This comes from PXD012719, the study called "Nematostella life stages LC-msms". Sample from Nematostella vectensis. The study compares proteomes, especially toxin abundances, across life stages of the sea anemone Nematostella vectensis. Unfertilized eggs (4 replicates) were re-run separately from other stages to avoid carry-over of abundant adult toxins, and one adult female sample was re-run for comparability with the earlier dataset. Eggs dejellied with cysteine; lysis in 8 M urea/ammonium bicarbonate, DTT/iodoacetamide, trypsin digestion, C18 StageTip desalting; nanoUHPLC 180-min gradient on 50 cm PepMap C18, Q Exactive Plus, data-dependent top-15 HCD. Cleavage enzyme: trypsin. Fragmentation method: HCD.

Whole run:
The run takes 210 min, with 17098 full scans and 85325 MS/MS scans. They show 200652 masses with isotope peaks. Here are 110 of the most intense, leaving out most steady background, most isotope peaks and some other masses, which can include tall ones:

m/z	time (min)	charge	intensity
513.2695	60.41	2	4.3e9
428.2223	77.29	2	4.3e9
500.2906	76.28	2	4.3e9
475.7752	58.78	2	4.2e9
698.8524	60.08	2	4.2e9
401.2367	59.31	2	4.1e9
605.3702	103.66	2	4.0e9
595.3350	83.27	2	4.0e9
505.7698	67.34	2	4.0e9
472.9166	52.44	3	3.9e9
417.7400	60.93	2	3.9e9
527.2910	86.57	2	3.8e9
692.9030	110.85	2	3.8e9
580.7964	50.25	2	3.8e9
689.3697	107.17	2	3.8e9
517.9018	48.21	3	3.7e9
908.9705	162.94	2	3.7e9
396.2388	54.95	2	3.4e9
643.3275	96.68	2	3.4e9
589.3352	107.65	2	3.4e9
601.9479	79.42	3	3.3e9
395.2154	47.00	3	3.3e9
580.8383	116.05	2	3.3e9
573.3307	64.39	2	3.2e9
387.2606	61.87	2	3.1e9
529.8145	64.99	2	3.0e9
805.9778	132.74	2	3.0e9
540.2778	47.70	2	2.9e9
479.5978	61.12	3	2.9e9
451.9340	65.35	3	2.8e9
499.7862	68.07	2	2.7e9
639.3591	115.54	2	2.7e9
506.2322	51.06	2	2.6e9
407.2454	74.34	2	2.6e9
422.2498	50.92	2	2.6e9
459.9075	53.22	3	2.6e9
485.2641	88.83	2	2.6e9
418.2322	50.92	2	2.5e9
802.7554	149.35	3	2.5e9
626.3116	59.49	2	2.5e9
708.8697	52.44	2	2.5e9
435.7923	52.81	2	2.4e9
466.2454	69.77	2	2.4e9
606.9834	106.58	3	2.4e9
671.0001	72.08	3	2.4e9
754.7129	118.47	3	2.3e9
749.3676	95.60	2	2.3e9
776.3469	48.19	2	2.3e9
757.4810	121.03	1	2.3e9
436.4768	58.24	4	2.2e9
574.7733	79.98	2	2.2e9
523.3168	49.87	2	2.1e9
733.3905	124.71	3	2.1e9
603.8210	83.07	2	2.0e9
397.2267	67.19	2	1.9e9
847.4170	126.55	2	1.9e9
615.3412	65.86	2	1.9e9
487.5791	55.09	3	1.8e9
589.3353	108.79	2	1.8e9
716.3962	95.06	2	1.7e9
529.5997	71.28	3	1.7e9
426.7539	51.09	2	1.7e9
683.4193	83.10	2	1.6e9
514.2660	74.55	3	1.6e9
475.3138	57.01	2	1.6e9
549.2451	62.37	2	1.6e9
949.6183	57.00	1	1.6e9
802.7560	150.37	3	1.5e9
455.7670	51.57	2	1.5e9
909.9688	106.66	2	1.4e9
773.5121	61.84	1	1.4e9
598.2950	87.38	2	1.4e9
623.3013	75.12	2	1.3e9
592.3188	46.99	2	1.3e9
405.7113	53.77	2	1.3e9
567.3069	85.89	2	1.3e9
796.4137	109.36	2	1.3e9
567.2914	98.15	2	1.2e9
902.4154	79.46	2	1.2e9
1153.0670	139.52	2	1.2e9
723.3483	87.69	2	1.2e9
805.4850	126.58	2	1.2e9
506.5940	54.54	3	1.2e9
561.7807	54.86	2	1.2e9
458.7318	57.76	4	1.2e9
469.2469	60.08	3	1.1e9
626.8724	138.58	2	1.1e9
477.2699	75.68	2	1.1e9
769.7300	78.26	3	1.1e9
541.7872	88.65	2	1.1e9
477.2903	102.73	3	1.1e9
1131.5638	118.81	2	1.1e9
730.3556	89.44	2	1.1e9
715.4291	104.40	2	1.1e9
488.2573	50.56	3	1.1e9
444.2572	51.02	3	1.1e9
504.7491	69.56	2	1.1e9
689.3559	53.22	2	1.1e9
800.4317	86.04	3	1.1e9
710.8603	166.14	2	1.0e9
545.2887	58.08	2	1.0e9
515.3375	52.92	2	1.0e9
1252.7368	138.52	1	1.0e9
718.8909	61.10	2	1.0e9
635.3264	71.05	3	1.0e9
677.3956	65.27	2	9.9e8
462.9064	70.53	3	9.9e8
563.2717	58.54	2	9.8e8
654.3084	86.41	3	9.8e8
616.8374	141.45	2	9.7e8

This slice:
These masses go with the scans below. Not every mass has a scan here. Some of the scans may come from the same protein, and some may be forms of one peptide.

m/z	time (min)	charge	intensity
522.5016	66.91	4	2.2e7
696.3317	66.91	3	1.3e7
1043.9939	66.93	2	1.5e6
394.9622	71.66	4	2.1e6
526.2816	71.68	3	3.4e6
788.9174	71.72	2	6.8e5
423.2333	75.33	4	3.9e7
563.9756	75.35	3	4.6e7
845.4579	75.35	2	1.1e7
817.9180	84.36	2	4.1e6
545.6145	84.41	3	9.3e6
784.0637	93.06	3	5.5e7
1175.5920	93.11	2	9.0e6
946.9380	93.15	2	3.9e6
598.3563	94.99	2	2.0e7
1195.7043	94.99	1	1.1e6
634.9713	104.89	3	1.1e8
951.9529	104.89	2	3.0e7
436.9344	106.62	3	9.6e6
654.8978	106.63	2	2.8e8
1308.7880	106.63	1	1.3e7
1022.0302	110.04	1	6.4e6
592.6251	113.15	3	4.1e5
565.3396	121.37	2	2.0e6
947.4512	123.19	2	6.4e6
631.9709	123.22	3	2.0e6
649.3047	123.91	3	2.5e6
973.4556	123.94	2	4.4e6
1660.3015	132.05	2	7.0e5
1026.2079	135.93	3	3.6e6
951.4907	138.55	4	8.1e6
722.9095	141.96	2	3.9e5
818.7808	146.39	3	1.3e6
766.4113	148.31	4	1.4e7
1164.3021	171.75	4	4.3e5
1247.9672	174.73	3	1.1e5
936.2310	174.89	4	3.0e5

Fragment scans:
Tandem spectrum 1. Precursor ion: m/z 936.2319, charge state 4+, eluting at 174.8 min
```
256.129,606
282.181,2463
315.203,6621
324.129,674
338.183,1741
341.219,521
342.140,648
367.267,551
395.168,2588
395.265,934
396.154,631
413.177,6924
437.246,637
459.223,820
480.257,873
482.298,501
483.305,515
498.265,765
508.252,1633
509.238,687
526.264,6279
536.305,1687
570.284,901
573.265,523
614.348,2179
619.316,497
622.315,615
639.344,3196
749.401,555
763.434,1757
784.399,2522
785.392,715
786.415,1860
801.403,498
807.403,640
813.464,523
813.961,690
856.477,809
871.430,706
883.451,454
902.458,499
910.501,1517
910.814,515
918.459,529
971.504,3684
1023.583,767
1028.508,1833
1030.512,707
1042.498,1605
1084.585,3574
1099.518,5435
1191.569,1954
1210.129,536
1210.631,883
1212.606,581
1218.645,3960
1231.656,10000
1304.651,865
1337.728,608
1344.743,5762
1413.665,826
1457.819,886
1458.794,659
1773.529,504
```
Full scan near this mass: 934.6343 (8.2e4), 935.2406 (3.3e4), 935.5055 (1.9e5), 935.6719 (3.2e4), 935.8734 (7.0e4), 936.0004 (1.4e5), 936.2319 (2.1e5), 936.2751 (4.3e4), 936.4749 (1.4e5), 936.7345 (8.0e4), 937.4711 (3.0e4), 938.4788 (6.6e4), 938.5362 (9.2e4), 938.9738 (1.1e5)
What each peak is: 338.183: y2; 437.246: y3; 459.223: internal-PVFD; 536.305: internal-PPELV; 570.284: b5; 784.399: y6; 871.430: y7; 1028.508: b9; 1042.498: y9; 1099.518: y10; 1191.569: b10; 1210.129: y22-NH3^2; 1210.631: y22-NH3^2 iso1; 1212.606: y11; 1218.645: y22^2; 1304.651: b11; 1413.665: y13
Suggested sequence: VDIQNPVFDYIPPELVNLFISNIGGNSPSYVYR via the M+2 peak [90%]
Source protein: Translation initiation factor eIF2B subunit beta (NEMVEDRAFT_v1g240614, A7RTR4)

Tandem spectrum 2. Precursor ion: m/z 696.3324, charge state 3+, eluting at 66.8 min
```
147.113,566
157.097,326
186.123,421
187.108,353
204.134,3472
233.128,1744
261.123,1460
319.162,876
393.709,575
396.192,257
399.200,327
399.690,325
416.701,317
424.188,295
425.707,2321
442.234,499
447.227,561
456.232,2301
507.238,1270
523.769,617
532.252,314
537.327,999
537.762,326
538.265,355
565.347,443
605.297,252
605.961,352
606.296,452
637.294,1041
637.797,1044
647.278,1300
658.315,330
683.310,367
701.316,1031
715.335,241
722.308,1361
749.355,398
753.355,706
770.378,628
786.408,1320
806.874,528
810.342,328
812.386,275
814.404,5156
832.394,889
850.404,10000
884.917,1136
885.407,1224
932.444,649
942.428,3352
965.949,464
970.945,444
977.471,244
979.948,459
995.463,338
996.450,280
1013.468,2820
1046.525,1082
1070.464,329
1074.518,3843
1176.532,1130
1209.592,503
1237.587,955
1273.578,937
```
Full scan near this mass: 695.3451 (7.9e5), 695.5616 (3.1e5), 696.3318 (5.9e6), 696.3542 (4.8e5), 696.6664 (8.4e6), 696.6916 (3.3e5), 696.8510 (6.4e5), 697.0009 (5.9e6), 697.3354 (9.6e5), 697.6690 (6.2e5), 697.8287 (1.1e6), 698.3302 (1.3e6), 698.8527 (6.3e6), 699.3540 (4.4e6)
What each peak is: 147.113: y1; 157.097: b2; 186.123: y2-H2O; 187.108: y2-NH3; 204.134: y2; 233.128: internal-PY-CO; 261.123: internal-PY; 319.162: y3; 416.701: y7-H2O^2; 424.188: internal-PYY; 425.707: y7^2; 447.227: b9-H2O^2; 456.232: b9^2; 507.238: y8^2; 532.252: internal-PYRD; 537.762: b10^2; 538.265: b10^2 iso1; 605.961: y15^3; 606.296: y15^3 iso1; 637.294: y10^2; 637.797: y10^2 iso1; 647.278: internal-PYRDD; 683.310: b7-H2O; 701.316: b7; 749.355: b13^2; 753.355: y6; 786.408: a8; 814.404: b8; 832.394: y7-H2O; 850.404: y7; 884.917: b15^2; 942.428: b16^2; 965.949: y16^2; 970.945: b17^2; 995.463: y8-H2O; 996.450: y8-NH3; 1013.468: y8; 1046.525: a10; 1074.518: b10; 1176.532: y9; 1209.592: a11; 1237.587: b11; 1273.578: y10
Suggested sequence: GVDDRGTLPYYPYRDDGK [99%]
Source protein: Lipoxygenase domain-containing protein (NEMVEDRAFT_v1g202723, A7RVF3)

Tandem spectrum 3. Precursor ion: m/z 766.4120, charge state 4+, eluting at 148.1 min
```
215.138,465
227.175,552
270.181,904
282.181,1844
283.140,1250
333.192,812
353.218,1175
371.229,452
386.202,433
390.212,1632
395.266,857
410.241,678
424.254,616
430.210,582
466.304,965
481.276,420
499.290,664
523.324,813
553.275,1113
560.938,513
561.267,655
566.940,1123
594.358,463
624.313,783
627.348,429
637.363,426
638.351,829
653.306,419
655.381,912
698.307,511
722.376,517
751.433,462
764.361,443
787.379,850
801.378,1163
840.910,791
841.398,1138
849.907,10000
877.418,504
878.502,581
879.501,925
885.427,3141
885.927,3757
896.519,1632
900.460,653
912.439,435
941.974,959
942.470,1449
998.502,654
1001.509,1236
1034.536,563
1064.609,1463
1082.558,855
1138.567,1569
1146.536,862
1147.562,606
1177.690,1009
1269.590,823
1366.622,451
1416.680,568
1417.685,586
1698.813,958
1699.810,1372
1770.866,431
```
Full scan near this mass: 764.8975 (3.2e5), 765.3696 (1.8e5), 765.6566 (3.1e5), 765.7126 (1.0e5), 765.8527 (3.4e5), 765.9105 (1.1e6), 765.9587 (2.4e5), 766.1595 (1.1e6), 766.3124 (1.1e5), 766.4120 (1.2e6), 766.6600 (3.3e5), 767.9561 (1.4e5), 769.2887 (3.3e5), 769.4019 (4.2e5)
What each peak is: 215.138: internal-LT; 227.175: internal-LL; 270.181: b3; 282.181: internal-PAL; 283.140: internal-PGQ; 333.192: y2; 353.218: b4-H2O; 371.229: b4; 386.202: internal-TANV; 390.212: y3; 395.266: internal-PALL; 424.254: b5-H2O; 430.210: internal-PGQF; 466.304: internal-PALLA; 553.275: y4; 561.267: y9-NH3^2; 566.940: y14^3; 624.313: y5; 637.363: b7-H2O; 638.351: b7-NH3; 655.381: b7; 698.307: internal-PGQFMH; 751.433: b8-NH3; 764.361: y12-NH3^2; 787.379: y6; 801.378: y13^2; 840.910: y14-H2O^2; 841.398: y14-NH3^2; 849.907: y14^2; 878.502: b10-H2O; 879.501: b10-NH3; 885.427: y15^2; 885.927: y15^2 iso1; 896.519: b10; 900.460: y7; 941.974: y16^2; 942.470: y16^2 iso1; 998.502: y17^2; 1001.509: y8; 1064.609: b12; 1082.558: y19^2; 1138.567: y9; 1177.690: b13; 1416.680: y11; 1417.685: y11 iso1; 1698.813: y14; 1699.810: y14 iso1
Suggested sequence: GVLTANVLGAPALLAPGQFMHTLYAYGWK via the M+3 peak [99%]
Source protein: Lipoxygenase domain-containing protein (NEMVEDRAFT_v1g202723, A7RVF3)

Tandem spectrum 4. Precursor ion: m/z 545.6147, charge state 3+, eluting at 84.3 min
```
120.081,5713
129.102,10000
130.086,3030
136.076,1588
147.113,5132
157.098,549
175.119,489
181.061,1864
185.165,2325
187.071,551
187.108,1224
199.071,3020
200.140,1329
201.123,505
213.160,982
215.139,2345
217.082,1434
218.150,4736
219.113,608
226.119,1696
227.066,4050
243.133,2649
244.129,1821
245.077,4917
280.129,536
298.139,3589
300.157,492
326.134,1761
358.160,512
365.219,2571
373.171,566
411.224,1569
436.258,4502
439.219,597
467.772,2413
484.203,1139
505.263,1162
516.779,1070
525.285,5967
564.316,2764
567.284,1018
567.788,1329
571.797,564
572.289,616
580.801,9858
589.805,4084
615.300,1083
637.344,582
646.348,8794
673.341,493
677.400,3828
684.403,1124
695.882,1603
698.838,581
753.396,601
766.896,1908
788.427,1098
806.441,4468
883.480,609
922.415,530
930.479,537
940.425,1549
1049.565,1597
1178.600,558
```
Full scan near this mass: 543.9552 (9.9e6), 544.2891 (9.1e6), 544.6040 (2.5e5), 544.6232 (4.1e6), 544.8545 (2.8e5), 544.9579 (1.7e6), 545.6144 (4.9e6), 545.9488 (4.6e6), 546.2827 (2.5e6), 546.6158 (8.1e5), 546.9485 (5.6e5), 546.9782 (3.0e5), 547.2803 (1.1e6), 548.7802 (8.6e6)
What each peak is: 120.081: imm(F); 129.102: y1-H2O; 130.086: y1-NH3; 147.113: y1; 185.165: internal-VL-CO; 200.140: y2-H2O; 201.123: y2-NH3; 213.160: internal-VL; 215.139: internal-LE-CO; 217.082: a2; 218.150: y2; 219.113: internal-AF; 227.066: b2-H2O; 243.133: internal-LE; 244.129: internal-DK; 245.077: b2; 326.134: b3-H2O; 358.160: internal-LED; 365.219: y3; 373.171: internal-EDK; 436.258: y4; 439.219: b4-H2O; 467.772: y8^2; 525.285: y9^2; 564.316: y5; 580.801: y10-H2O^2; 589.805: y10^2; 637.344: y11-H2O^2; 646.348: y11^2; 677.400: y6; 695.882: y12^2; 753.396: y13^2; 788.427: y7-H2O; 806.441: y7; 940.425: b8-H2O; 1049.565: y9; 1178.600: y10
Suggested sequence: EDVLEDKELQAFAK [99%]
Source protein: Lipoxygenase domain-containing protein (NEMVEDRAFT_v1g202723, A7RVF3)

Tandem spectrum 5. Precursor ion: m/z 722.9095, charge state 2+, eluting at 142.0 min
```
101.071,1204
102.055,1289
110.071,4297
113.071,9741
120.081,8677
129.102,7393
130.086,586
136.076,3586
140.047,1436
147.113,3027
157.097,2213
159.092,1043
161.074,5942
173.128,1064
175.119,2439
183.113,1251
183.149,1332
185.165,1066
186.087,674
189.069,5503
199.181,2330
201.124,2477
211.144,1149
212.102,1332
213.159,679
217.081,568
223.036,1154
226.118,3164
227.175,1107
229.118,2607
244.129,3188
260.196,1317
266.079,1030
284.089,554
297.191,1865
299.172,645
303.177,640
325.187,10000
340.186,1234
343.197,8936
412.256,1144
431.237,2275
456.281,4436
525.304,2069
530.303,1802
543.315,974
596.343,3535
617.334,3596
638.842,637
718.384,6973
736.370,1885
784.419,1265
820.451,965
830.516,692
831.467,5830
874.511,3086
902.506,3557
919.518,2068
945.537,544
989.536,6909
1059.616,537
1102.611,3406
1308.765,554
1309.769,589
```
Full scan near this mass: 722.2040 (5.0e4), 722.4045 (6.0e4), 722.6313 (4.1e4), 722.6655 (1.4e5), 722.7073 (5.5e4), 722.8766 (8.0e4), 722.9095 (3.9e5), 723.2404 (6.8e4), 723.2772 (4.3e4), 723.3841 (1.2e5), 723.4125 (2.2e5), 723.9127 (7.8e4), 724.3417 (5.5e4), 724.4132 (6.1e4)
What each peak is: 101.071: a1; 110.071: imm(H); 129.102: y1-H2O; 130.086: y1-NH3; 136.076: imm(Y); 147.113: y1; 325.187: b3-H2O; 343.197: b3; 456.281: b4; 525.304: b5-H2O; 543.315: b5; 902.506: y8; 989.536: y9; 1102.611: y10
Suggested sequence: QLTLSGIYAHITK [45%]
Source protein: Fork-head domain-containing protein (NEMVEDRAFT_v1g118122, A7SH30), if the peptide is right

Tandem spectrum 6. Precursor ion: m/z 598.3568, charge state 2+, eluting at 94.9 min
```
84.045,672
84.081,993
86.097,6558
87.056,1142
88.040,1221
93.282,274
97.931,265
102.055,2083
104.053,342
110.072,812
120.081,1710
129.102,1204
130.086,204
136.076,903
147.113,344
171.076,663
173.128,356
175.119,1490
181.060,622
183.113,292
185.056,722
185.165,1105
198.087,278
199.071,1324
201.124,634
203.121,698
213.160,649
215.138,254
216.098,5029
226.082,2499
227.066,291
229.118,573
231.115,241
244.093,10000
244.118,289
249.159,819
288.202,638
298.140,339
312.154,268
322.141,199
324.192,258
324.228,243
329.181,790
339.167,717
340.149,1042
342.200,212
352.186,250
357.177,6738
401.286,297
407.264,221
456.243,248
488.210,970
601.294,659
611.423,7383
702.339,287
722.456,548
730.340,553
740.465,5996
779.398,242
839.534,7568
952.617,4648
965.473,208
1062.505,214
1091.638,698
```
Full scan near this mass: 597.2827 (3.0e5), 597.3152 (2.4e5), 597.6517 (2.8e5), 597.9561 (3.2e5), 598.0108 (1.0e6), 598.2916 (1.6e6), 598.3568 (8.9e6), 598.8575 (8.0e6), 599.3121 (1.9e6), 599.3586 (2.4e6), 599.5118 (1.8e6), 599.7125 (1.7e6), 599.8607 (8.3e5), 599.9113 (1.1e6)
What each peak is: 84.045: imm(E-H2O); 86.097: imm(L/I); 87.056: a1; 102.055: imm(E); 175.119: y1; 185.165: internal-LV-CO; 201.124: internal-VE-CO; 213.160: internal-LV; 216.098: a2; 226.082: b2-H2O; 227.066: b2-NH3; 229.118: internal-VE; 244.093: b2; 288.202: y2; 324.192: internal-ELV-H2O; 324.228: internal-PLL; 329.181: a3; 339.167: b3-H2O; 340.149: b3-NH3; 342.200: internal-ELV; 357.177: b3; 401.286: y3; 456.243: b4; 611.423: y5; 722.456: y6-H2O; 740.465: y6; 839.534: y7; 952.617: y8
Suggested sequence: NELVEPLLIR [99%]
Source protein: Lipoxygenase domain-containing protein (NEMVEDRAFT_v1g202723, A7RVF3)

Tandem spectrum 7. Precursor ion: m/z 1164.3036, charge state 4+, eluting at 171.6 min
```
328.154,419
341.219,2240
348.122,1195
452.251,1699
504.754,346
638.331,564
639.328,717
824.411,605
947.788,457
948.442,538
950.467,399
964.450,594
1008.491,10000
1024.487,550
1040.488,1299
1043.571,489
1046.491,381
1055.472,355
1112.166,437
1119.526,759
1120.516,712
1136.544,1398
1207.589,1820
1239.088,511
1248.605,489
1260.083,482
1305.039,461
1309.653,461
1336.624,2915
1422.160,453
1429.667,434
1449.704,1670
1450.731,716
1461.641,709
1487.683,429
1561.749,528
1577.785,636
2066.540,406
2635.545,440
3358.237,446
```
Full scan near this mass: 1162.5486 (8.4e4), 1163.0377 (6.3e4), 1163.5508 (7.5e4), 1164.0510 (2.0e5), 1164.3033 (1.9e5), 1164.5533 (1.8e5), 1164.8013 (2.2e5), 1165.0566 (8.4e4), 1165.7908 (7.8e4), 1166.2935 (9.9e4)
What each peak is: -
Suggested sequence: not identified

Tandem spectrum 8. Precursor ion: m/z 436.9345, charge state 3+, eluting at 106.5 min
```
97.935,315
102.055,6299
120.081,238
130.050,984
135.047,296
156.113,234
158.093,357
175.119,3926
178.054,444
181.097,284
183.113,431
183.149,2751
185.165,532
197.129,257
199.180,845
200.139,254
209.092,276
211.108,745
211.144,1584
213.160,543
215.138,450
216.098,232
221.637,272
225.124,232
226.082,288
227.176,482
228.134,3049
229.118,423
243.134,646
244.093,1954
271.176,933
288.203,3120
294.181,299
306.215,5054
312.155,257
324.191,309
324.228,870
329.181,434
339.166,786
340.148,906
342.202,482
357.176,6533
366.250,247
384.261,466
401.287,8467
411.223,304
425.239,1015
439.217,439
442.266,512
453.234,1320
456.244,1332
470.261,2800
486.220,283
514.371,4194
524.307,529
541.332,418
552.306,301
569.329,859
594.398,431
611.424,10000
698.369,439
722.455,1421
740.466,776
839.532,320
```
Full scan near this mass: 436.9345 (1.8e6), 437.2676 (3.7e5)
Relative to scan 6, this peptide measures about 113.08 Da heavier. Recurring here: scan 6's y1, y2, y3, y5, y6 and y7. Moved by the same mass: that scan's b2 to 357.176 (b3 here), b3 to 470.261 (b4 here), b4 to 569.329 (b5 here).
What each peak is: 102.055: imm(E); 158.093: y1-NH3; 175.119: y1; 183.149: internal-PL-CO; 185.165: internal-LV-CO; 199.180: internal-LL-CO; 200.139: a2; 211.108: b2-NH3; 211.144: internal-PL; 213.160: internal-LV; 215.138: internal-EL-CO; 216.098: internal-NE-CO; 225.124: internal-EL-H2O; 226.082: internal-NE-H2O; 227.176: internal-LL; 228.134: b2; 229.118: internal-VE; 243.134: internal-EL; 244.093: internal-NE; 271.176: y2-NH3; 288.203: y2; 306.215: y5^2; 324.191: internal-ELV-H2O; 324.228: internal-PLL; 329.181: a3; 339.166: b3-H2O; 340.148: b3-NH3; 342.202: internal-ELV; 357.176: b3; 384.261: y3-NH3; 401.287: y3; 442.266: a4; 453.234: b4-NH3; 456.244: internal-NELV; 470.261: b4; 514.371: y4; 541.332: y9^2; 552.306: b5-NH3; 569.329: b5; 594.398: y5-NH3; 611.424: y5; 698.369: b6; 722.455: y6-H2O; 740.466: y6; 839.532: y7
Suggested sequence: LNELVEPLLIR [99%]
Source protein: Lipoxygenase domain-containing protein (NEMVEDRAFT_v1g202723, A7RVF3)

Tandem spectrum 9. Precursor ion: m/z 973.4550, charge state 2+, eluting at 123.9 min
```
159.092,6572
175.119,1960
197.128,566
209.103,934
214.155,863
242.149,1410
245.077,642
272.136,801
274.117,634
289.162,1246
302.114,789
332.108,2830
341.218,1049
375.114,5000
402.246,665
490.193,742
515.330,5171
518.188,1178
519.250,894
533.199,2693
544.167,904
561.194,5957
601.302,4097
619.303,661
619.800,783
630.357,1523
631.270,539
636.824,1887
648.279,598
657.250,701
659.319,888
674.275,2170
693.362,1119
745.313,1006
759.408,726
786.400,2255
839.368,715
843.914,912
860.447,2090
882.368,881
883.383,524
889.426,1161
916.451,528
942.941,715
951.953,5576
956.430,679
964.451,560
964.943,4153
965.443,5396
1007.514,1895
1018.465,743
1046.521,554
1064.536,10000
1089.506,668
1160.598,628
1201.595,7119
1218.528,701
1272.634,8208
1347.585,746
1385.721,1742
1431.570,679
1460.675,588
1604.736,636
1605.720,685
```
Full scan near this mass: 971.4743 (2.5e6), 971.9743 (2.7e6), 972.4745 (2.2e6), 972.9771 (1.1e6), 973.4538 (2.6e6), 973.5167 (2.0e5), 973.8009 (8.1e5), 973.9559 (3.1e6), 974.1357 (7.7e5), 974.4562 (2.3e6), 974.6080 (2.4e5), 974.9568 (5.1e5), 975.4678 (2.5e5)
What each peak is: 159.092: imm(W); 175.119: y1; 209.103: internal-AH; 245.077: internal-ED; 272.136: y2-NH3; 274.117: internal-DW-CO; 289.162: y2; 302.114: internal-DW; 341.218: internal-LIN; 375.114: b3; 402.246: y3; 515.330: y4; 533.199: a4; 561.194: b4; 601.302: y10^2; 630.357: y5; 636.824: y11^2; 674.275: b5; 693.362: y12^2; 745.313: b6; 786.400: y13^2; 843.914: y14^2; 860.447: y7; 882.368: b7; 964.451: precursor-H2O^2; 964.943: precursor-NH3^2; 965.443: precursor-NH3^2 iso1; 1007.514: y8; 1046.521: y9-H2O; 1064.536: y9; 1201.595: y10; 1272.634: y11; 1385.721: y12; 1431.570: b12
Suggested sequence: [+43.0058]-SEDWIAHGFTEDLINR [85%]
Source protein: Lipoxygenase domain-containing protein (NEMVEDRAFT_v1g202723, A7RVF3)

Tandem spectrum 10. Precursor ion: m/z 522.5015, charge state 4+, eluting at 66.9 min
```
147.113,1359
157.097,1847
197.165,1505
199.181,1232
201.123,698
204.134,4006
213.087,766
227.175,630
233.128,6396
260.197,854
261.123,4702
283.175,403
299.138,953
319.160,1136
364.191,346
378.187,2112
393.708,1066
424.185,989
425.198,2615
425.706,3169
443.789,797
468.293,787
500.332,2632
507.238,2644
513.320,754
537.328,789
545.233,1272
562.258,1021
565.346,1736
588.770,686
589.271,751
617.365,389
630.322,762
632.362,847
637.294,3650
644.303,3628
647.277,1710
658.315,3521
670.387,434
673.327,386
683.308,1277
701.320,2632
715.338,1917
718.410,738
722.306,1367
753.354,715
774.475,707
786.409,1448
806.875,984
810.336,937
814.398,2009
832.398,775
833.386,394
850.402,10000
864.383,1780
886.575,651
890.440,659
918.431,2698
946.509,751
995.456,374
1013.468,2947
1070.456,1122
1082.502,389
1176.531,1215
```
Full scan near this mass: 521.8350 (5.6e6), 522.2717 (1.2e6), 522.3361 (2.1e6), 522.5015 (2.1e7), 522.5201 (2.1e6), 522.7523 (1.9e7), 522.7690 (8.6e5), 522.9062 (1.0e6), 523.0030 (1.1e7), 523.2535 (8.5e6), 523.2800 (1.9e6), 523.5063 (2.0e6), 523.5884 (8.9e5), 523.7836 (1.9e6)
Same neutral mass as scan 2, in a different charge state and at about the same time. Shared peaks include that scan's y3, y6, y7, y7^2, y8, y8^2, y9 and y10^2.
What each peak is: 147.113: y1; 157.097: b2; 204.134: y2; 233.128: internal-PY-CO; 261.123: internal-PY; 319.160: y3; 424.185: internal-PYY; 425.198: y10^3; 425.706: y7^2; 507.238: y8^2; 588.770: y9^2; 589.271: y9^2 iso1; 637.294: y10^2; 644.303: y16^3; 647.277: internal-PYRDD; 673.327: a7; 683.308: b7-H2O; 701.320: b7; 753.354: y6; 786.409: a8; 814.398: b8; 832.398: y7-H2O; 850.402: y7; 995.456: y8-H2O; 1013.468: y8; 1176.531: y9
Suggested sequence: GVDDRGTLPYYPYRDDGK [99%]
Source protein: Lipoxygenase domain-containing protein (NEMVEDRAFT_v1g202723, A7RVF3)

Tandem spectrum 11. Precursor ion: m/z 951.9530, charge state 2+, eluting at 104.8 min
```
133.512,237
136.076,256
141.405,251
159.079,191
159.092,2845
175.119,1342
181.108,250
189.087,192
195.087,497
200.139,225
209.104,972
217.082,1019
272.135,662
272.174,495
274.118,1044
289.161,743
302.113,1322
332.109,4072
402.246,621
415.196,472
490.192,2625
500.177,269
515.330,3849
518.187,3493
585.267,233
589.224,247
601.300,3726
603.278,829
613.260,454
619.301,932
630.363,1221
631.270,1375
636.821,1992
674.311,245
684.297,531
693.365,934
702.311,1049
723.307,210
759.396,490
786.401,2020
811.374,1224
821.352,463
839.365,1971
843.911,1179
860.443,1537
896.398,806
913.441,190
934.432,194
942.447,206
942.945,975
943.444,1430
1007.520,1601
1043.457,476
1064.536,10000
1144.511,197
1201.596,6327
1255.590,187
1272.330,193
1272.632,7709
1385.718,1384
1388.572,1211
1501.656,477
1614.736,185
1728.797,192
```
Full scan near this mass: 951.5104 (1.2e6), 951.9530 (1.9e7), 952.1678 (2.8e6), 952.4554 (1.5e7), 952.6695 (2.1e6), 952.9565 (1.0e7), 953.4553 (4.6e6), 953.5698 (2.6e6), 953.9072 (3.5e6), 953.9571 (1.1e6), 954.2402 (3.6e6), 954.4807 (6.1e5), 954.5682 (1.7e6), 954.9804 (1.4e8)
Against scan 9, this peptide measures about 43.00 Da lighter. Shared peaks include that scan's y10, y10^2, y11, y11^2, y12, y12^2, y13^2 and y14^2. Shifted by that mass: scan 9's b3 to 332.109, b4 to 518.187, b5 to 631.270, b6 to 702.311, b7 to 839.365.
What each peak is: 159.092: imm(W); 175.119: y1; 181.108: internal-AH-CO; 189.087: a2; 195.087: internal-HG; 209.104: internal-AH; 217.082: b2; 272.135: y2-NH3; 274.118: internal-DW-CO; 289.161: y2; 302.113: internal-DW; 332.109: b3; 402.246: y3; 415.196: internal-DWI; 490.192: a4; 500.177: b4-H2O; 515.330: y4; 518.187: b4; 601.300: y10^2; 603.278: a5; 613.260: b5-H2O; 630.363: y5; 631.270: b5; 636.821: y11^2; 674.311: a6; 684.297: b6-H2O; 693.365: y12^2; 702.311: b6; 759.396: y6; 786.401: y13^2; 811.374: a7; 821.352: b7-H2O; 839.365: b7; 843.911: y14^2; 860.443: y7; 896.398: b8; 942.945: precursor-H2O^2; 943.444: precursor-NH3^2; 1007.520: y8; 1043.457: b9; 1064.536: y9; 1144.511: b10; 1201.596: y10; 1255.590: y11-NH3; 1272.632: y11; 1385.718: y12; 1388.572: b12; 1501.656: b13; 1614.736: b14; 1728.797: b15
Suggested sequence: SEDWIAHGFTEDLINR [99%]
Source protein: Lipoxygenase domain-containing protein (NEMVEDRAFT_v1g202723, A7RVF3)

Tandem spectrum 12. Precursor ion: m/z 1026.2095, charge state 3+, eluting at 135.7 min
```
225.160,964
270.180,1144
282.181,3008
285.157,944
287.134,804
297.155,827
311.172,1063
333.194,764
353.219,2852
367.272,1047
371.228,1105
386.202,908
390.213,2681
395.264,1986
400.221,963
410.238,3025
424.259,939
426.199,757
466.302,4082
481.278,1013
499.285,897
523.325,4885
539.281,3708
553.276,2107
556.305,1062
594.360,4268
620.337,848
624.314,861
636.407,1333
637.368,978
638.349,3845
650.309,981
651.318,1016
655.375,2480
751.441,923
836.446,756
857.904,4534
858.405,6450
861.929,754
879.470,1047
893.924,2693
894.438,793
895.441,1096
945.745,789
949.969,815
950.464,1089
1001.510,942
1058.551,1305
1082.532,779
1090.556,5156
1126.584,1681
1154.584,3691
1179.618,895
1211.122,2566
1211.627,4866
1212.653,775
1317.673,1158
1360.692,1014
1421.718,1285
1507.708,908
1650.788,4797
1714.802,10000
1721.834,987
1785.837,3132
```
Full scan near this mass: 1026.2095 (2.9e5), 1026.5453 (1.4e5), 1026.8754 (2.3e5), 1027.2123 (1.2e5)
What each peak is: 270.180: b3; 282.181: internal-PAL; 285.157: internal-ANV; 287.134: internal-TAN; 297.155: internal-GAPA; 333.194: y2; 353.219: b4-H2O; 371.228: b4; 386.202: internal-TANV; 390.213: y3; 395.264: internal-PALL; 400.221: internal-LTAN; 424.259: b5-H2O; 466.302: internal-PALLA; 539.281: b6-NH3; 553.276: y4; 556.305: b6; 624.314: y5; 637.368: b7-H2O; 638.349: b7-NH3; 655.375: b7; 751.441: b8-NH3; 857.904: y14^2; 858.405: y14^2 iso1; 949.969: y16^2; 950.464: y16^2 iso1; 1001.510: y8; 1058.551: y19-CH4SO^2; 1090.556: y19^2; 1154.584: y21^2; 1211.122: y22^2; 1211.627: y22^2 iso1; 1317.673: y24^2; 1714.802: y14; 1721.834: y15-CH4SO; 1785.837: y15
Suggested sequence: GVLTANVLGAPALLAPGQFM[+15.9949]HTLYAYGWK via the M+1 peak [75%]; or GVLTANVLGAPALLAP[+15.9949]GQFMHTLYAYGWK via the M+1 peak [20%]
The doubt is over which residue is modified.
Source protein: Lipoxygenase domain-containing protein (NEMVEDRAFT_v1g202723, A7RVF3)

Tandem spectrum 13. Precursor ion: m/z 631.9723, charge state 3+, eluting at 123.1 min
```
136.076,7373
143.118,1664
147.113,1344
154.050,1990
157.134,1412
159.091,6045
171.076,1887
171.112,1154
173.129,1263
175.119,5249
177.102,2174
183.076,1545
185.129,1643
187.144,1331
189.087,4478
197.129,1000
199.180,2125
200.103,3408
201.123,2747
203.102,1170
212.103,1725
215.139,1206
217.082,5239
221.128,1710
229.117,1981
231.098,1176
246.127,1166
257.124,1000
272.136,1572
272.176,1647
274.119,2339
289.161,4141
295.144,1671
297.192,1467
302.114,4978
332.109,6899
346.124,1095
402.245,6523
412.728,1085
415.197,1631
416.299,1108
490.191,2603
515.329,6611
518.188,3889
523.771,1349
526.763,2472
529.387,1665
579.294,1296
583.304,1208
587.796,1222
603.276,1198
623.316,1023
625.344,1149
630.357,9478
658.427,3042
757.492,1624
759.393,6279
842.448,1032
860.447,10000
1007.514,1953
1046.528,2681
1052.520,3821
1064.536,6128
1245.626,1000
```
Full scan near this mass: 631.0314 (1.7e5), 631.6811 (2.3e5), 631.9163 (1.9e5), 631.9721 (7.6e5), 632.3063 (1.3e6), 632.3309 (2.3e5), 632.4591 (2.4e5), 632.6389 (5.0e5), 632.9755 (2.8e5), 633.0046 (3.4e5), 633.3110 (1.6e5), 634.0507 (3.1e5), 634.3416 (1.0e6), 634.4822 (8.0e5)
What each peak is: 157.134: internal-IA-CO; 159.091: imm(W); 175.119: y1; 185.129: internal-IA; 189.087: a2; 200.103: internal-AQ; 201.123: internal-DL-CO; 203.102: internal-TE-CO; 217.082: b2; 229.117: internal-DL; 231.098: internal-TE; 257.124: internal-AQG; 272.136: y2-NH3; 274.119: internal-DW-CO; 289.161: y2; 302.114: internal-DW; 332.109: b3; 346.124: internal-TED; 402.245: y3; 415.197: internal-DWI; 490.191: a4; 515.329: y4; 518.188: b4; 523.771: y9-H2O^2; 587.796: y10-H2O^2; 623.316: y11-H2O^2; 630.357: y5; 759.393: y6; 860.447: y7; 1007.514: y8; 1046.528: y9-H2O; 1064.536: y9; 1245.626: y11-H2O
Suggested sequence: SEDWIAQGFTEDLINR [99%]
Source protein: a variant or close relative of Lipoxygenase domain-containing protein (NEMVEDRAFT_v1g202723, A7RVF3)

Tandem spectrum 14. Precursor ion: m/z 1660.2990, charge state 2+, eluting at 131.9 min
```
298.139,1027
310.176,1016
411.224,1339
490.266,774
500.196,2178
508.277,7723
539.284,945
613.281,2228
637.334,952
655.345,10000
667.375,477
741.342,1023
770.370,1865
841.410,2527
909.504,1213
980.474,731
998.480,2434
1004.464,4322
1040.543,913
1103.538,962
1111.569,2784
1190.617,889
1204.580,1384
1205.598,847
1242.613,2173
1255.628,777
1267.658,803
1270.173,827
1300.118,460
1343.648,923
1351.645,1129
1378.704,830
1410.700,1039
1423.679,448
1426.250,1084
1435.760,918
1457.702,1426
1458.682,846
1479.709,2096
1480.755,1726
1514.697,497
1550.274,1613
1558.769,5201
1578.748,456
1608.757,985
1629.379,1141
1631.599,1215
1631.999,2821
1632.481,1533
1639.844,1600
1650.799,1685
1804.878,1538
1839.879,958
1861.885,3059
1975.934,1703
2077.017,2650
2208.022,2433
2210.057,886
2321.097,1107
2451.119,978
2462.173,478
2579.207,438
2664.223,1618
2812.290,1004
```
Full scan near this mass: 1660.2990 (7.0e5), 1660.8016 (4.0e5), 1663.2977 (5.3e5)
What each peak is: -
Suggested sequence: no reliable match

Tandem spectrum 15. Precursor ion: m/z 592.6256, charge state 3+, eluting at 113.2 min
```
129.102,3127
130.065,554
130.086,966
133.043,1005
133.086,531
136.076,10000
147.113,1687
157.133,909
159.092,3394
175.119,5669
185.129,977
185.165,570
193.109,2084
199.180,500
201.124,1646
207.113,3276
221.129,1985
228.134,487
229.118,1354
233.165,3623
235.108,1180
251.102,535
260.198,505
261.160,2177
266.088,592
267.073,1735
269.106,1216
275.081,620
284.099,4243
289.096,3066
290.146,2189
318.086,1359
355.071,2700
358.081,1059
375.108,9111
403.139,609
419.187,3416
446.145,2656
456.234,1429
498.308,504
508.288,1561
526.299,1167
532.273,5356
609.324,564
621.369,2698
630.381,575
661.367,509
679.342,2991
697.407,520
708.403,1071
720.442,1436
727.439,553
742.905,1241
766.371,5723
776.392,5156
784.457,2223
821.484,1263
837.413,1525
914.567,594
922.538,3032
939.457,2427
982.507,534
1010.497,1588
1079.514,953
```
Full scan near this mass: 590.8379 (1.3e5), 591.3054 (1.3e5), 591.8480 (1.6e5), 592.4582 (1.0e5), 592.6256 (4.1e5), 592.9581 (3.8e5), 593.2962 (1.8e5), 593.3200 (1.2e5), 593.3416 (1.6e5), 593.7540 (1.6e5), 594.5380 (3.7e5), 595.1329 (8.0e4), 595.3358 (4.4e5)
What each peak is: 136.076: imm(Y); 175.119: y1; 251.102: a2; 290.146: y2; 419.187: y3; 532.273: y4; 661.367: b5; 679.342: y5; 766.371: y6; 776.392: b6; 837.413: y7; 939.457: b7; 982.507: a8; 1010.497: b8; 1079.514: b9-H2O
Suggested sequence: YDRLLDYASFLEDR [99%]
Source protein: Lipoxygenase domain-containing protein (NEMVEDRAFT_v1g202723, A7RVF3)

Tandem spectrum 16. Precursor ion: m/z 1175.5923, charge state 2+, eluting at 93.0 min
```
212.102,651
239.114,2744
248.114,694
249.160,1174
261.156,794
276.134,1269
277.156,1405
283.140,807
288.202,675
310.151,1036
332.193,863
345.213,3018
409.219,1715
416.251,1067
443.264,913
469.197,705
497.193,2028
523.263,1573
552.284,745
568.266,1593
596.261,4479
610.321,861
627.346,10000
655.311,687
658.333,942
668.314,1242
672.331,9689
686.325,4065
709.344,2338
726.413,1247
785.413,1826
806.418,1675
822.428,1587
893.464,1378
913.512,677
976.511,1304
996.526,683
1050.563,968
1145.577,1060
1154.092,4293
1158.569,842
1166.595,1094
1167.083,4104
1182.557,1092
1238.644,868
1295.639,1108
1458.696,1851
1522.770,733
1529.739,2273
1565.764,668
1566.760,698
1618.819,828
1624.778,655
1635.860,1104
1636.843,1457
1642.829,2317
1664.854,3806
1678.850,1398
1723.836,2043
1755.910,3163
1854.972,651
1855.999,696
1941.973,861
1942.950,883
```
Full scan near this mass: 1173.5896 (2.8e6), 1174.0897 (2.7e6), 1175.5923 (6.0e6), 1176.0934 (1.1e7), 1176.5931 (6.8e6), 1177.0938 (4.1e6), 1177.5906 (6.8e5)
What each peak is: 239.114: b2; 283.140: internal-PNA; 310.151: b3; 345.213: y3; 409.219: b4; 416.251: y4; 523.263: b5; 610.321: y6-NH3; 627.346: y6; 658.333: a6; 668.314: b6-H2O; 686.325: b6; 726.413: y7; 976.511: y9; 1166.595: precursor-H2O^2; 1167.083: precursor-NH3^2; 1238.644: y11; 1624.778: b14; 1664.854: y15; 1723.836: b15; 1941.973: y17
Suggested sequence: HTAVNYPLTDYVSYVPNAPTK [99%]
Source protein: a variant or close relative of Lipoxygenase domain-containing protein (NEMVEDRAFT_v1g202723, A7RVF3)

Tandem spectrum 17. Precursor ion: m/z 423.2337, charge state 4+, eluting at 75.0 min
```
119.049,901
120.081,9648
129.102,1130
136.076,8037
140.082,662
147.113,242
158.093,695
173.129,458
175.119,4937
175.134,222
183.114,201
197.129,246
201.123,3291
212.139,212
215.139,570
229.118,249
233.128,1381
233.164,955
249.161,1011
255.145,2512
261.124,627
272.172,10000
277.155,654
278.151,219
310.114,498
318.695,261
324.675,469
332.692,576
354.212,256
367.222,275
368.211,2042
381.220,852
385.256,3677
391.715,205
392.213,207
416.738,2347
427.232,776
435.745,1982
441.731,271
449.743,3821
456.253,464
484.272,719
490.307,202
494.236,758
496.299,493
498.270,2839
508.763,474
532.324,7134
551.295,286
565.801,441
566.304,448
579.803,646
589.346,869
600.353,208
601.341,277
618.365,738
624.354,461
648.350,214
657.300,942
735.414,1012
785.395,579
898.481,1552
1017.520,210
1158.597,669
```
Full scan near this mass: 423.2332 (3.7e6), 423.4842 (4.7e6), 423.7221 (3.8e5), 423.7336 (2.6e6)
What each peak is: 120.081: imm(F); 136.076: imm(Y); 158.093: y1-NH3; 175.119: y1; 233.128: internal-YP-CO; 255.145: y2-NH3; 261.124: internal-YP; 272.172: y2; 310.114: internal-DGH; 332.692: b6^2; 368.211: b7^2; 385.256: y3; 449.743: b8^2; 498.270: b9^2; 532.324: y4; 551.295: b5; 579.803: b10^2; 735.414: b7; 898.481: b8; 1158.597: b10
Suggested sequence: LKDGHLAYPYFIPR [99%]
Source protein: Lipoxygenase domain-containing protein (NEMVEDRAFT_v1g202723, A7RVF3)

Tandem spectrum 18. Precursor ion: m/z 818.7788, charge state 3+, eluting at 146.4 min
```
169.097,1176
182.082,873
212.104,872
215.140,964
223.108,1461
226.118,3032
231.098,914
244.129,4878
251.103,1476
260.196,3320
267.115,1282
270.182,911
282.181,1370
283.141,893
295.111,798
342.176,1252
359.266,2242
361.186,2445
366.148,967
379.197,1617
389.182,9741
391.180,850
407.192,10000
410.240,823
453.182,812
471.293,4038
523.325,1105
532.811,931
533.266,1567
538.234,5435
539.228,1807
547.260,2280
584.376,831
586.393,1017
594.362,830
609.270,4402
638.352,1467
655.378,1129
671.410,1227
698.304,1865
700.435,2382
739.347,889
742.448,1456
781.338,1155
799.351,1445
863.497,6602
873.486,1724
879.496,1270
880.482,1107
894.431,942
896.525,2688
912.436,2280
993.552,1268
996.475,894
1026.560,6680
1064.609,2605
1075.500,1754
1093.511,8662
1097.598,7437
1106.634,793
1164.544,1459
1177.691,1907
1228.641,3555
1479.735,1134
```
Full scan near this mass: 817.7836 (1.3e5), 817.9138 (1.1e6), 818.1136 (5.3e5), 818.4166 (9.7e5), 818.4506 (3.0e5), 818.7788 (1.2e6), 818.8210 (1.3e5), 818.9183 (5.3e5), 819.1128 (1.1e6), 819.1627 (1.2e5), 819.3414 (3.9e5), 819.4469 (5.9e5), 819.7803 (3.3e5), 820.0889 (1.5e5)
What each peak is: 182.082: y1; 226.118: internal-GAP; 270.182: b3; 282.181: internal-PAL; 283.141: internal-PGQ; 533.266: y4; 547.260: y9^2; 638.352: b7-NH3; 655.378: b7; 698.304: internal-PGQFMH; 879.496: b10-NH3; 896.525: b10; 996.475: y8; 1064.609: b12; 1075.500: y9-H2O; 1093.511: y9; 1164.544: y10; 1177.691: b13
Suggested sequence: GVLTANVLGAPALLAPGQFMHTLY [90%]
Source protein: Lipoxygenase domain-containing protein (NEMVEDRAFT_v1g202723, A7RVF3)

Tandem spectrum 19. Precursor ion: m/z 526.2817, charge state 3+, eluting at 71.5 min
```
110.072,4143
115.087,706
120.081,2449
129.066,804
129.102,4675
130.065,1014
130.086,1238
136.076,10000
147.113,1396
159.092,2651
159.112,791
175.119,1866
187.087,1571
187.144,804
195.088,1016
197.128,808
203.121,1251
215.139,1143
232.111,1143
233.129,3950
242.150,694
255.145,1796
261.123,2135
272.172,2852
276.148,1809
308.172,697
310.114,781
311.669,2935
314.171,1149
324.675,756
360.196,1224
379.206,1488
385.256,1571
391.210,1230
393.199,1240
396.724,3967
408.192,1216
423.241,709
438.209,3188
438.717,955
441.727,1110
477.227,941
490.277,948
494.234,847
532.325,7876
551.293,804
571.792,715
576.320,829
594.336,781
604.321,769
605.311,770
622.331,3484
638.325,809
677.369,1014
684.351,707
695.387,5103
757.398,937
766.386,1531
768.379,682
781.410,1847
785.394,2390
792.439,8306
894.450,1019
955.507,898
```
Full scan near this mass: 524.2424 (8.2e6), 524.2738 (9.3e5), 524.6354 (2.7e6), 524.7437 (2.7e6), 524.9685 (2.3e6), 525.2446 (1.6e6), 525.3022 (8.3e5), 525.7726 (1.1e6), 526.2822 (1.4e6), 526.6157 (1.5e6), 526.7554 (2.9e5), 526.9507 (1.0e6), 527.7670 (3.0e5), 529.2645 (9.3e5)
Against scan 17, this peptide measures about 113.08 Da lighter. Shared peaks include that scan's y1, y2, y3 and y4. Moved by the same mass, divided by the ion's charge: that scan's b5 to 438.209 (b4 here), b6^2 to 276.148 (b5^2 here), b7 to 622.331 (b6 here), b7^2 to 311.669 (b6^2 here), b8 to 785.394 (b7 here).
What each peak is: 110.072: imm(H); 120.081: imm(F); 136.076: imm(Y); 175.119: y1; 195.088: internal-GH; 233.129: internal-YP-CO; 255.145: y2-NH3; 261.123: internal-YP; 272.172: y2; 276.148: b5^2; 308.172: internal-GHL; 310.114: internal-DGH; 311.669: b6^2; 379.206: internal-GHLA; 385.256: y3; 393.199: b7^2; 396.724: y6^2; 408.192: internal-PYF; 438.209: b4; 441.727: b8^2; 532.325: y4; 551.293: b5; 594.336: a6; 604.321: b6-H2O; 622.331: b6; 695.387: y5; 757.398: a7; 785.394: b7; 792.439: y6; 955.507: y7
Suggested sequence: KDGHLAYPYFIPR [99%]
Source protein: Lipoxygenase domain-containing protein (NEMVEDRAFT_v1g202723, A7RVF3)

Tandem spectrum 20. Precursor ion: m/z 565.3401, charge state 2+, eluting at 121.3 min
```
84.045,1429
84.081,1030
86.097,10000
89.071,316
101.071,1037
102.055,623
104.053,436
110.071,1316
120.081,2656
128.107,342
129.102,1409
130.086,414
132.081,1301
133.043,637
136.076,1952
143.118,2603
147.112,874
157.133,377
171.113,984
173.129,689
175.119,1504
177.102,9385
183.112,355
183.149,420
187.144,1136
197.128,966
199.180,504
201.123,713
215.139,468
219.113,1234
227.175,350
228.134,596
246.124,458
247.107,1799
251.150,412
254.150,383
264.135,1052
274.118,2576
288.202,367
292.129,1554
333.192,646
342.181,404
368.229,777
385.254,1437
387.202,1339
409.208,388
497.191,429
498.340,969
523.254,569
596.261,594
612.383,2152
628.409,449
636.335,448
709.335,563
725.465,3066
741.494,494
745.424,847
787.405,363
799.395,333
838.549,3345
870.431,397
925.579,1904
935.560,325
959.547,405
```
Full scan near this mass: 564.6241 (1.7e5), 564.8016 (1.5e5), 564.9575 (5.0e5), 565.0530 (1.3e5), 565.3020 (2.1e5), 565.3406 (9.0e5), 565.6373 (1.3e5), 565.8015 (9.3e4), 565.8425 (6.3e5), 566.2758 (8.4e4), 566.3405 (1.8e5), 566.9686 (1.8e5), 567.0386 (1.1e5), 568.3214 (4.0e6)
What each peak is: 86.097: imm(L/I); 120.081: imm(F); 173.129: internal-SL-CO; 175.119: y1; 177.102: a1; 183.112: internal-SL-H2O; 199.180: internal-LL-CO; 201.123: internal-SL; 227.175: internal-LL; 228.134: internal-LN; 264.135: a2; 274.118: b2-H2O; 288.202: y2; 292.129: b2; 368.229: y3-NH3; 385.254: y3; 387.202: b3-H2O; 498.340: y4; 612.383: y5; 725.465: y6; 745.424: b6; 838.549: y7; 925.579: y8
Suggested sequence: [+57.0215]-FSLLNLPLR [80%]
Source protein: Lipoxygenase domain-containing protein (NEMVEDRAFT_v1g202723, A7RVF3), if the peptide is right

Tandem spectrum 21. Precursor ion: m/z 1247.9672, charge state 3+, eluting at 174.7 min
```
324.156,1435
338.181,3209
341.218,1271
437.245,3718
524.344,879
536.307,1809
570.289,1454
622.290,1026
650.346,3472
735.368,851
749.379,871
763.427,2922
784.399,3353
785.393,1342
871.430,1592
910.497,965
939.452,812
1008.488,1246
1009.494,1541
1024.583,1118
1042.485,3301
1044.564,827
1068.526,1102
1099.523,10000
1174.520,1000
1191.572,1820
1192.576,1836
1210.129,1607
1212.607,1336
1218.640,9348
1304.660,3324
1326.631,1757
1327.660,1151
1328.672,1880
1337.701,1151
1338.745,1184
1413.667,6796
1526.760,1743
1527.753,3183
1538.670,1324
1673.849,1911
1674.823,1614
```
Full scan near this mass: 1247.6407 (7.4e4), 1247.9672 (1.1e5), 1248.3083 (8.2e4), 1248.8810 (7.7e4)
What each peak is: 324.156: internal-PPE; 338.181: y2; 437.245: y3; 536.307: internal-PPELV; 570.289: b5; 622.290: internal-PVFDY; 735.368: internal-PVFDYI; 749.379: b7-NH3; 784.399: y6; 871.430: y7; 1042.485: y9; 1099.523: y10; 1174.520: b10-NH3; 1191.572: b10; 1192.576: b10 iso1; 1210.129: y22-NH3^2; 1212.607: y11; 1218.640: y22^2; 1304.660: b11; 1326.631: y12; 1413.667: y13; 1526.760: y14; 1527.753: y14 iso1; 1673.849: y15
Suggested sequence: VDIQNPVFDYIPPELVNLFISNIGGNSPSYVYR via the M+2 peak [85%]; or VDIQNPVFDYIPPELVN[+0.9840]LFISNIGGNSPSYVYR via the M+1 peak [5%]
Deamidation and a 13C precursor both add about 1 Da.
Source protein: Translation initiation factor eIF2B subunit beta (NEMVEDRAFT_v1g240614, A7RTR4)

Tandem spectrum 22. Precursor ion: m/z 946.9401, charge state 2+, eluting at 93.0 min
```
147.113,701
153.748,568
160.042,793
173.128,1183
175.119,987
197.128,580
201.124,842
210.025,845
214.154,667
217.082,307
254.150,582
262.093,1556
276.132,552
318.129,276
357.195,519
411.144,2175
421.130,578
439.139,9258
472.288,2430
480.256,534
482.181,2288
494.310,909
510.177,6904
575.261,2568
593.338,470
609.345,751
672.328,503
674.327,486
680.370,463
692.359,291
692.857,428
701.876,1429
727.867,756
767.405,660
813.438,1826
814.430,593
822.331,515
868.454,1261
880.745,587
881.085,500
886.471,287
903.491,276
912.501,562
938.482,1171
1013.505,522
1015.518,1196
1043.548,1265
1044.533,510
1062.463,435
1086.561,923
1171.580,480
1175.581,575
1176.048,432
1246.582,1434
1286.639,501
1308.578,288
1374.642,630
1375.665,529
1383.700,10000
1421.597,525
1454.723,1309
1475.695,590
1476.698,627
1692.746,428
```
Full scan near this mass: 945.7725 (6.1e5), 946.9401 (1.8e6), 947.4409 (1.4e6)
What each peak is: 173.128: a2; 175.119: y1; 201.124: b2; 480.256: y4; 593.338: y5; 680.370: y6; 767.405: y7; 868.454: y8; 1015.518: y9; 1086.561: y10; 1246.582: y11; 1374.642: y12; 1475.695: y13; 1476.698: y13 iso1
Suggested sequence: TVSETQC[+57.0215]AFTSSLGTFR via the M+1 peak [45%]; or TVSETQ[+0.9840]C[+57.0215]AFTSSLGTFR [10%]
Deamidation and a 13C precursor both add about 1 Da.
Source protein: Lipoxygenase domain-containing protein (NEMVEDRAFT_v1g202723, A7RVF3), if the peptide is right

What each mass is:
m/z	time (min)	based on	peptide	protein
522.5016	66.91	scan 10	GVDDRGTLPYYPYRDDGK	Lipoxygenase domain-containing protein (A7RVF3)
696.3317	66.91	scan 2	GVDDRGTLPYYPYRDDGK	Lipoxygenase domain-containing protein (A7RVF3)
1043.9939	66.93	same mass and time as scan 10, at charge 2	GVDDRGTLPYYPYRDDGK	Lipoxygenase domain-containing protein (A7RVF3)
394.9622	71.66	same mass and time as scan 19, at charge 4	KDGHLAYPYFIPR	Lipoxygenase domain-containing protein (A7RVF3)
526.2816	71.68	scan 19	KDGHLAYPYFIPR	Lipoxygenase domain-containing protein (A7RVF3)
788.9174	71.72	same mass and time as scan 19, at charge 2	KDGHLAYPYFIPR	Lipoxygenase domain-containing protein (A7RVF3)
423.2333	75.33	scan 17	LKDGHLAYPYFIPR	Lipoxygenase domain-containing protein (A7RVF3)
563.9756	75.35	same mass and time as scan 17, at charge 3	LKDGHLAYPYFIPR	Lipoxygenase domain-containing protein (A7RVF3)
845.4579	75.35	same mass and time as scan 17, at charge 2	LKDGHLAYPYFIPR	Lipoxygenase domain-containing protein (A7RVF3)
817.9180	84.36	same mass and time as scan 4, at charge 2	EDVLEDKELQAFAK	Lipoxygenase domain-containing protein (A7RVF3)
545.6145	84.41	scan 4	EDVLEDKELQAFAK	Lipoxygenase domain-containing protein (A7RVF3)
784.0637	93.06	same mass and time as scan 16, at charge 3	HTAVNYPLTDYVSYVPNAPTK	a variant or close relative of Lipoxygenase domain-containing protein (A7RVF3)
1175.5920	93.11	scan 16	HTAVNYPLTDYVSYVPNAPTK	a variant or close relative of Lipoxygenase domain-containing protein (A7RVF3)
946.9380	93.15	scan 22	TVSETQC[+57.0215]AFTSSLGTFR via the M+1 peak (only a guess)	Lipoxygenase domain-containing protein (A7RVF3), if the peptide is right
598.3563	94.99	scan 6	NELVEPLLIR	Lipoxygenase domain-containing protein (A7RVF3)
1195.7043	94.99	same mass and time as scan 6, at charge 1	NELVEPLLIR	Lipoxygenase domain-containing protein (A7RVF3)
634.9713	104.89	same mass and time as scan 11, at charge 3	SEDWIAHGFTEDLINR	Lipoxygenase domain-containing protein (A7RVF3)
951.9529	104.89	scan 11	SEDWIAHGFTEDLINR	Lipoxygenase domain-containing protein (A7RVF3)
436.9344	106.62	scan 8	LNELVEPLLIR	Lipoxygenase domain-containing protein (A7RVF3)
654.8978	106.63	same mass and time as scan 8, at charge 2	LNELVEPLLIR	Lipoxygenase domain-containing protein (A7RVF3)
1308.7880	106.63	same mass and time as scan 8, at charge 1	LNELVEPLLIR	Lipoxygenase domain-containing protein (A7RVF3)
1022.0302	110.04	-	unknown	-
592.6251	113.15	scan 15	YDRLLDYASFLEDR	Lipoxygenase domain-containing protein (A7RVF3)
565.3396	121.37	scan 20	[+57.0215]-FSLLNLPLR (uncertain)	Lipoxygenase domain-containing protein (A7RVF3), if the peptide is right
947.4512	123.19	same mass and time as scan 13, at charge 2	SEDWIAQGFTEDLINR	a variant or close relative of Lipoxygenase domain-containing protein (A7RVF3)
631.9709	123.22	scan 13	SEDWIAQGFTEDLINR	a variant or close relative of Lipoxygenase domain-containing protein (A7RVF3)
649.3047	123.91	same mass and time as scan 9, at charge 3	[+43.0058]-SEDWIAHGFTEDLINR	Lipoxygenase domain-containing protein (A7RVF3)
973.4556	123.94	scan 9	[+43.0058]-SEDWIAHGFTEDLINR	Lipoxygenase domain-containing protein (A7RVF3)
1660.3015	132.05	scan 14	unknown	-
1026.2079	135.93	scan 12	GVLTANVLGAPALLAPGQFM[+15.9949]HTLYAYGWK via the M+1 peak (site uncertain)	Lipoxygenase domain-containing protein (A7RVF3)
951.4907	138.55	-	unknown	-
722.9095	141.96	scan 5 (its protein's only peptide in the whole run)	QLTLSGIYAHITK (only a guess)	Fork-head domain-containing protein (A7SH30), if the peptide is right (rests on one peptide)
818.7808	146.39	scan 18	GVLTANVLGAPALLAPGQFMHTLY	Lipoxygenase domain-containing protein (A7RVF3)
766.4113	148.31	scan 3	GVLTANVLGAPALLAPGQFMHTLYAYGWK via the M+3 peak	Lipoxygenase domain-containing protein (A7RVF3)
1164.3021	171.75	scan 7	unknown	-
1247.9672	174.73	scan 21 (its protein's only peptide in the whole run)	VDIQNPVFDYIPPELVNLFISNIGGNSPSYVYR via the M+2 peak	Translation initiation factor eIF2B subunit beta (A7RTR4) (rests on one peptide)
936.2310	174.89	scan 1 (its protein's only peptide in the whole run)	VDIQNPVFDYIPPELVNLFISNIGGNSPSYVYR via the M+2 peak	Translation initiation factor eIF2B subunit beta (A7RTR4) (rests on one peptide)

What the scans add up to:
- Scans 2, 3, 4, 6, 8, 9, 10, 11, 12, 13, 15, 16, 17, 18 and 19: 12 peptides of Lipoxygenase domain-containing protein (NEMVEDRAFT_v1g202723, A7RVF3) or of its close relatives. Scans 20 and 22 may belong here too.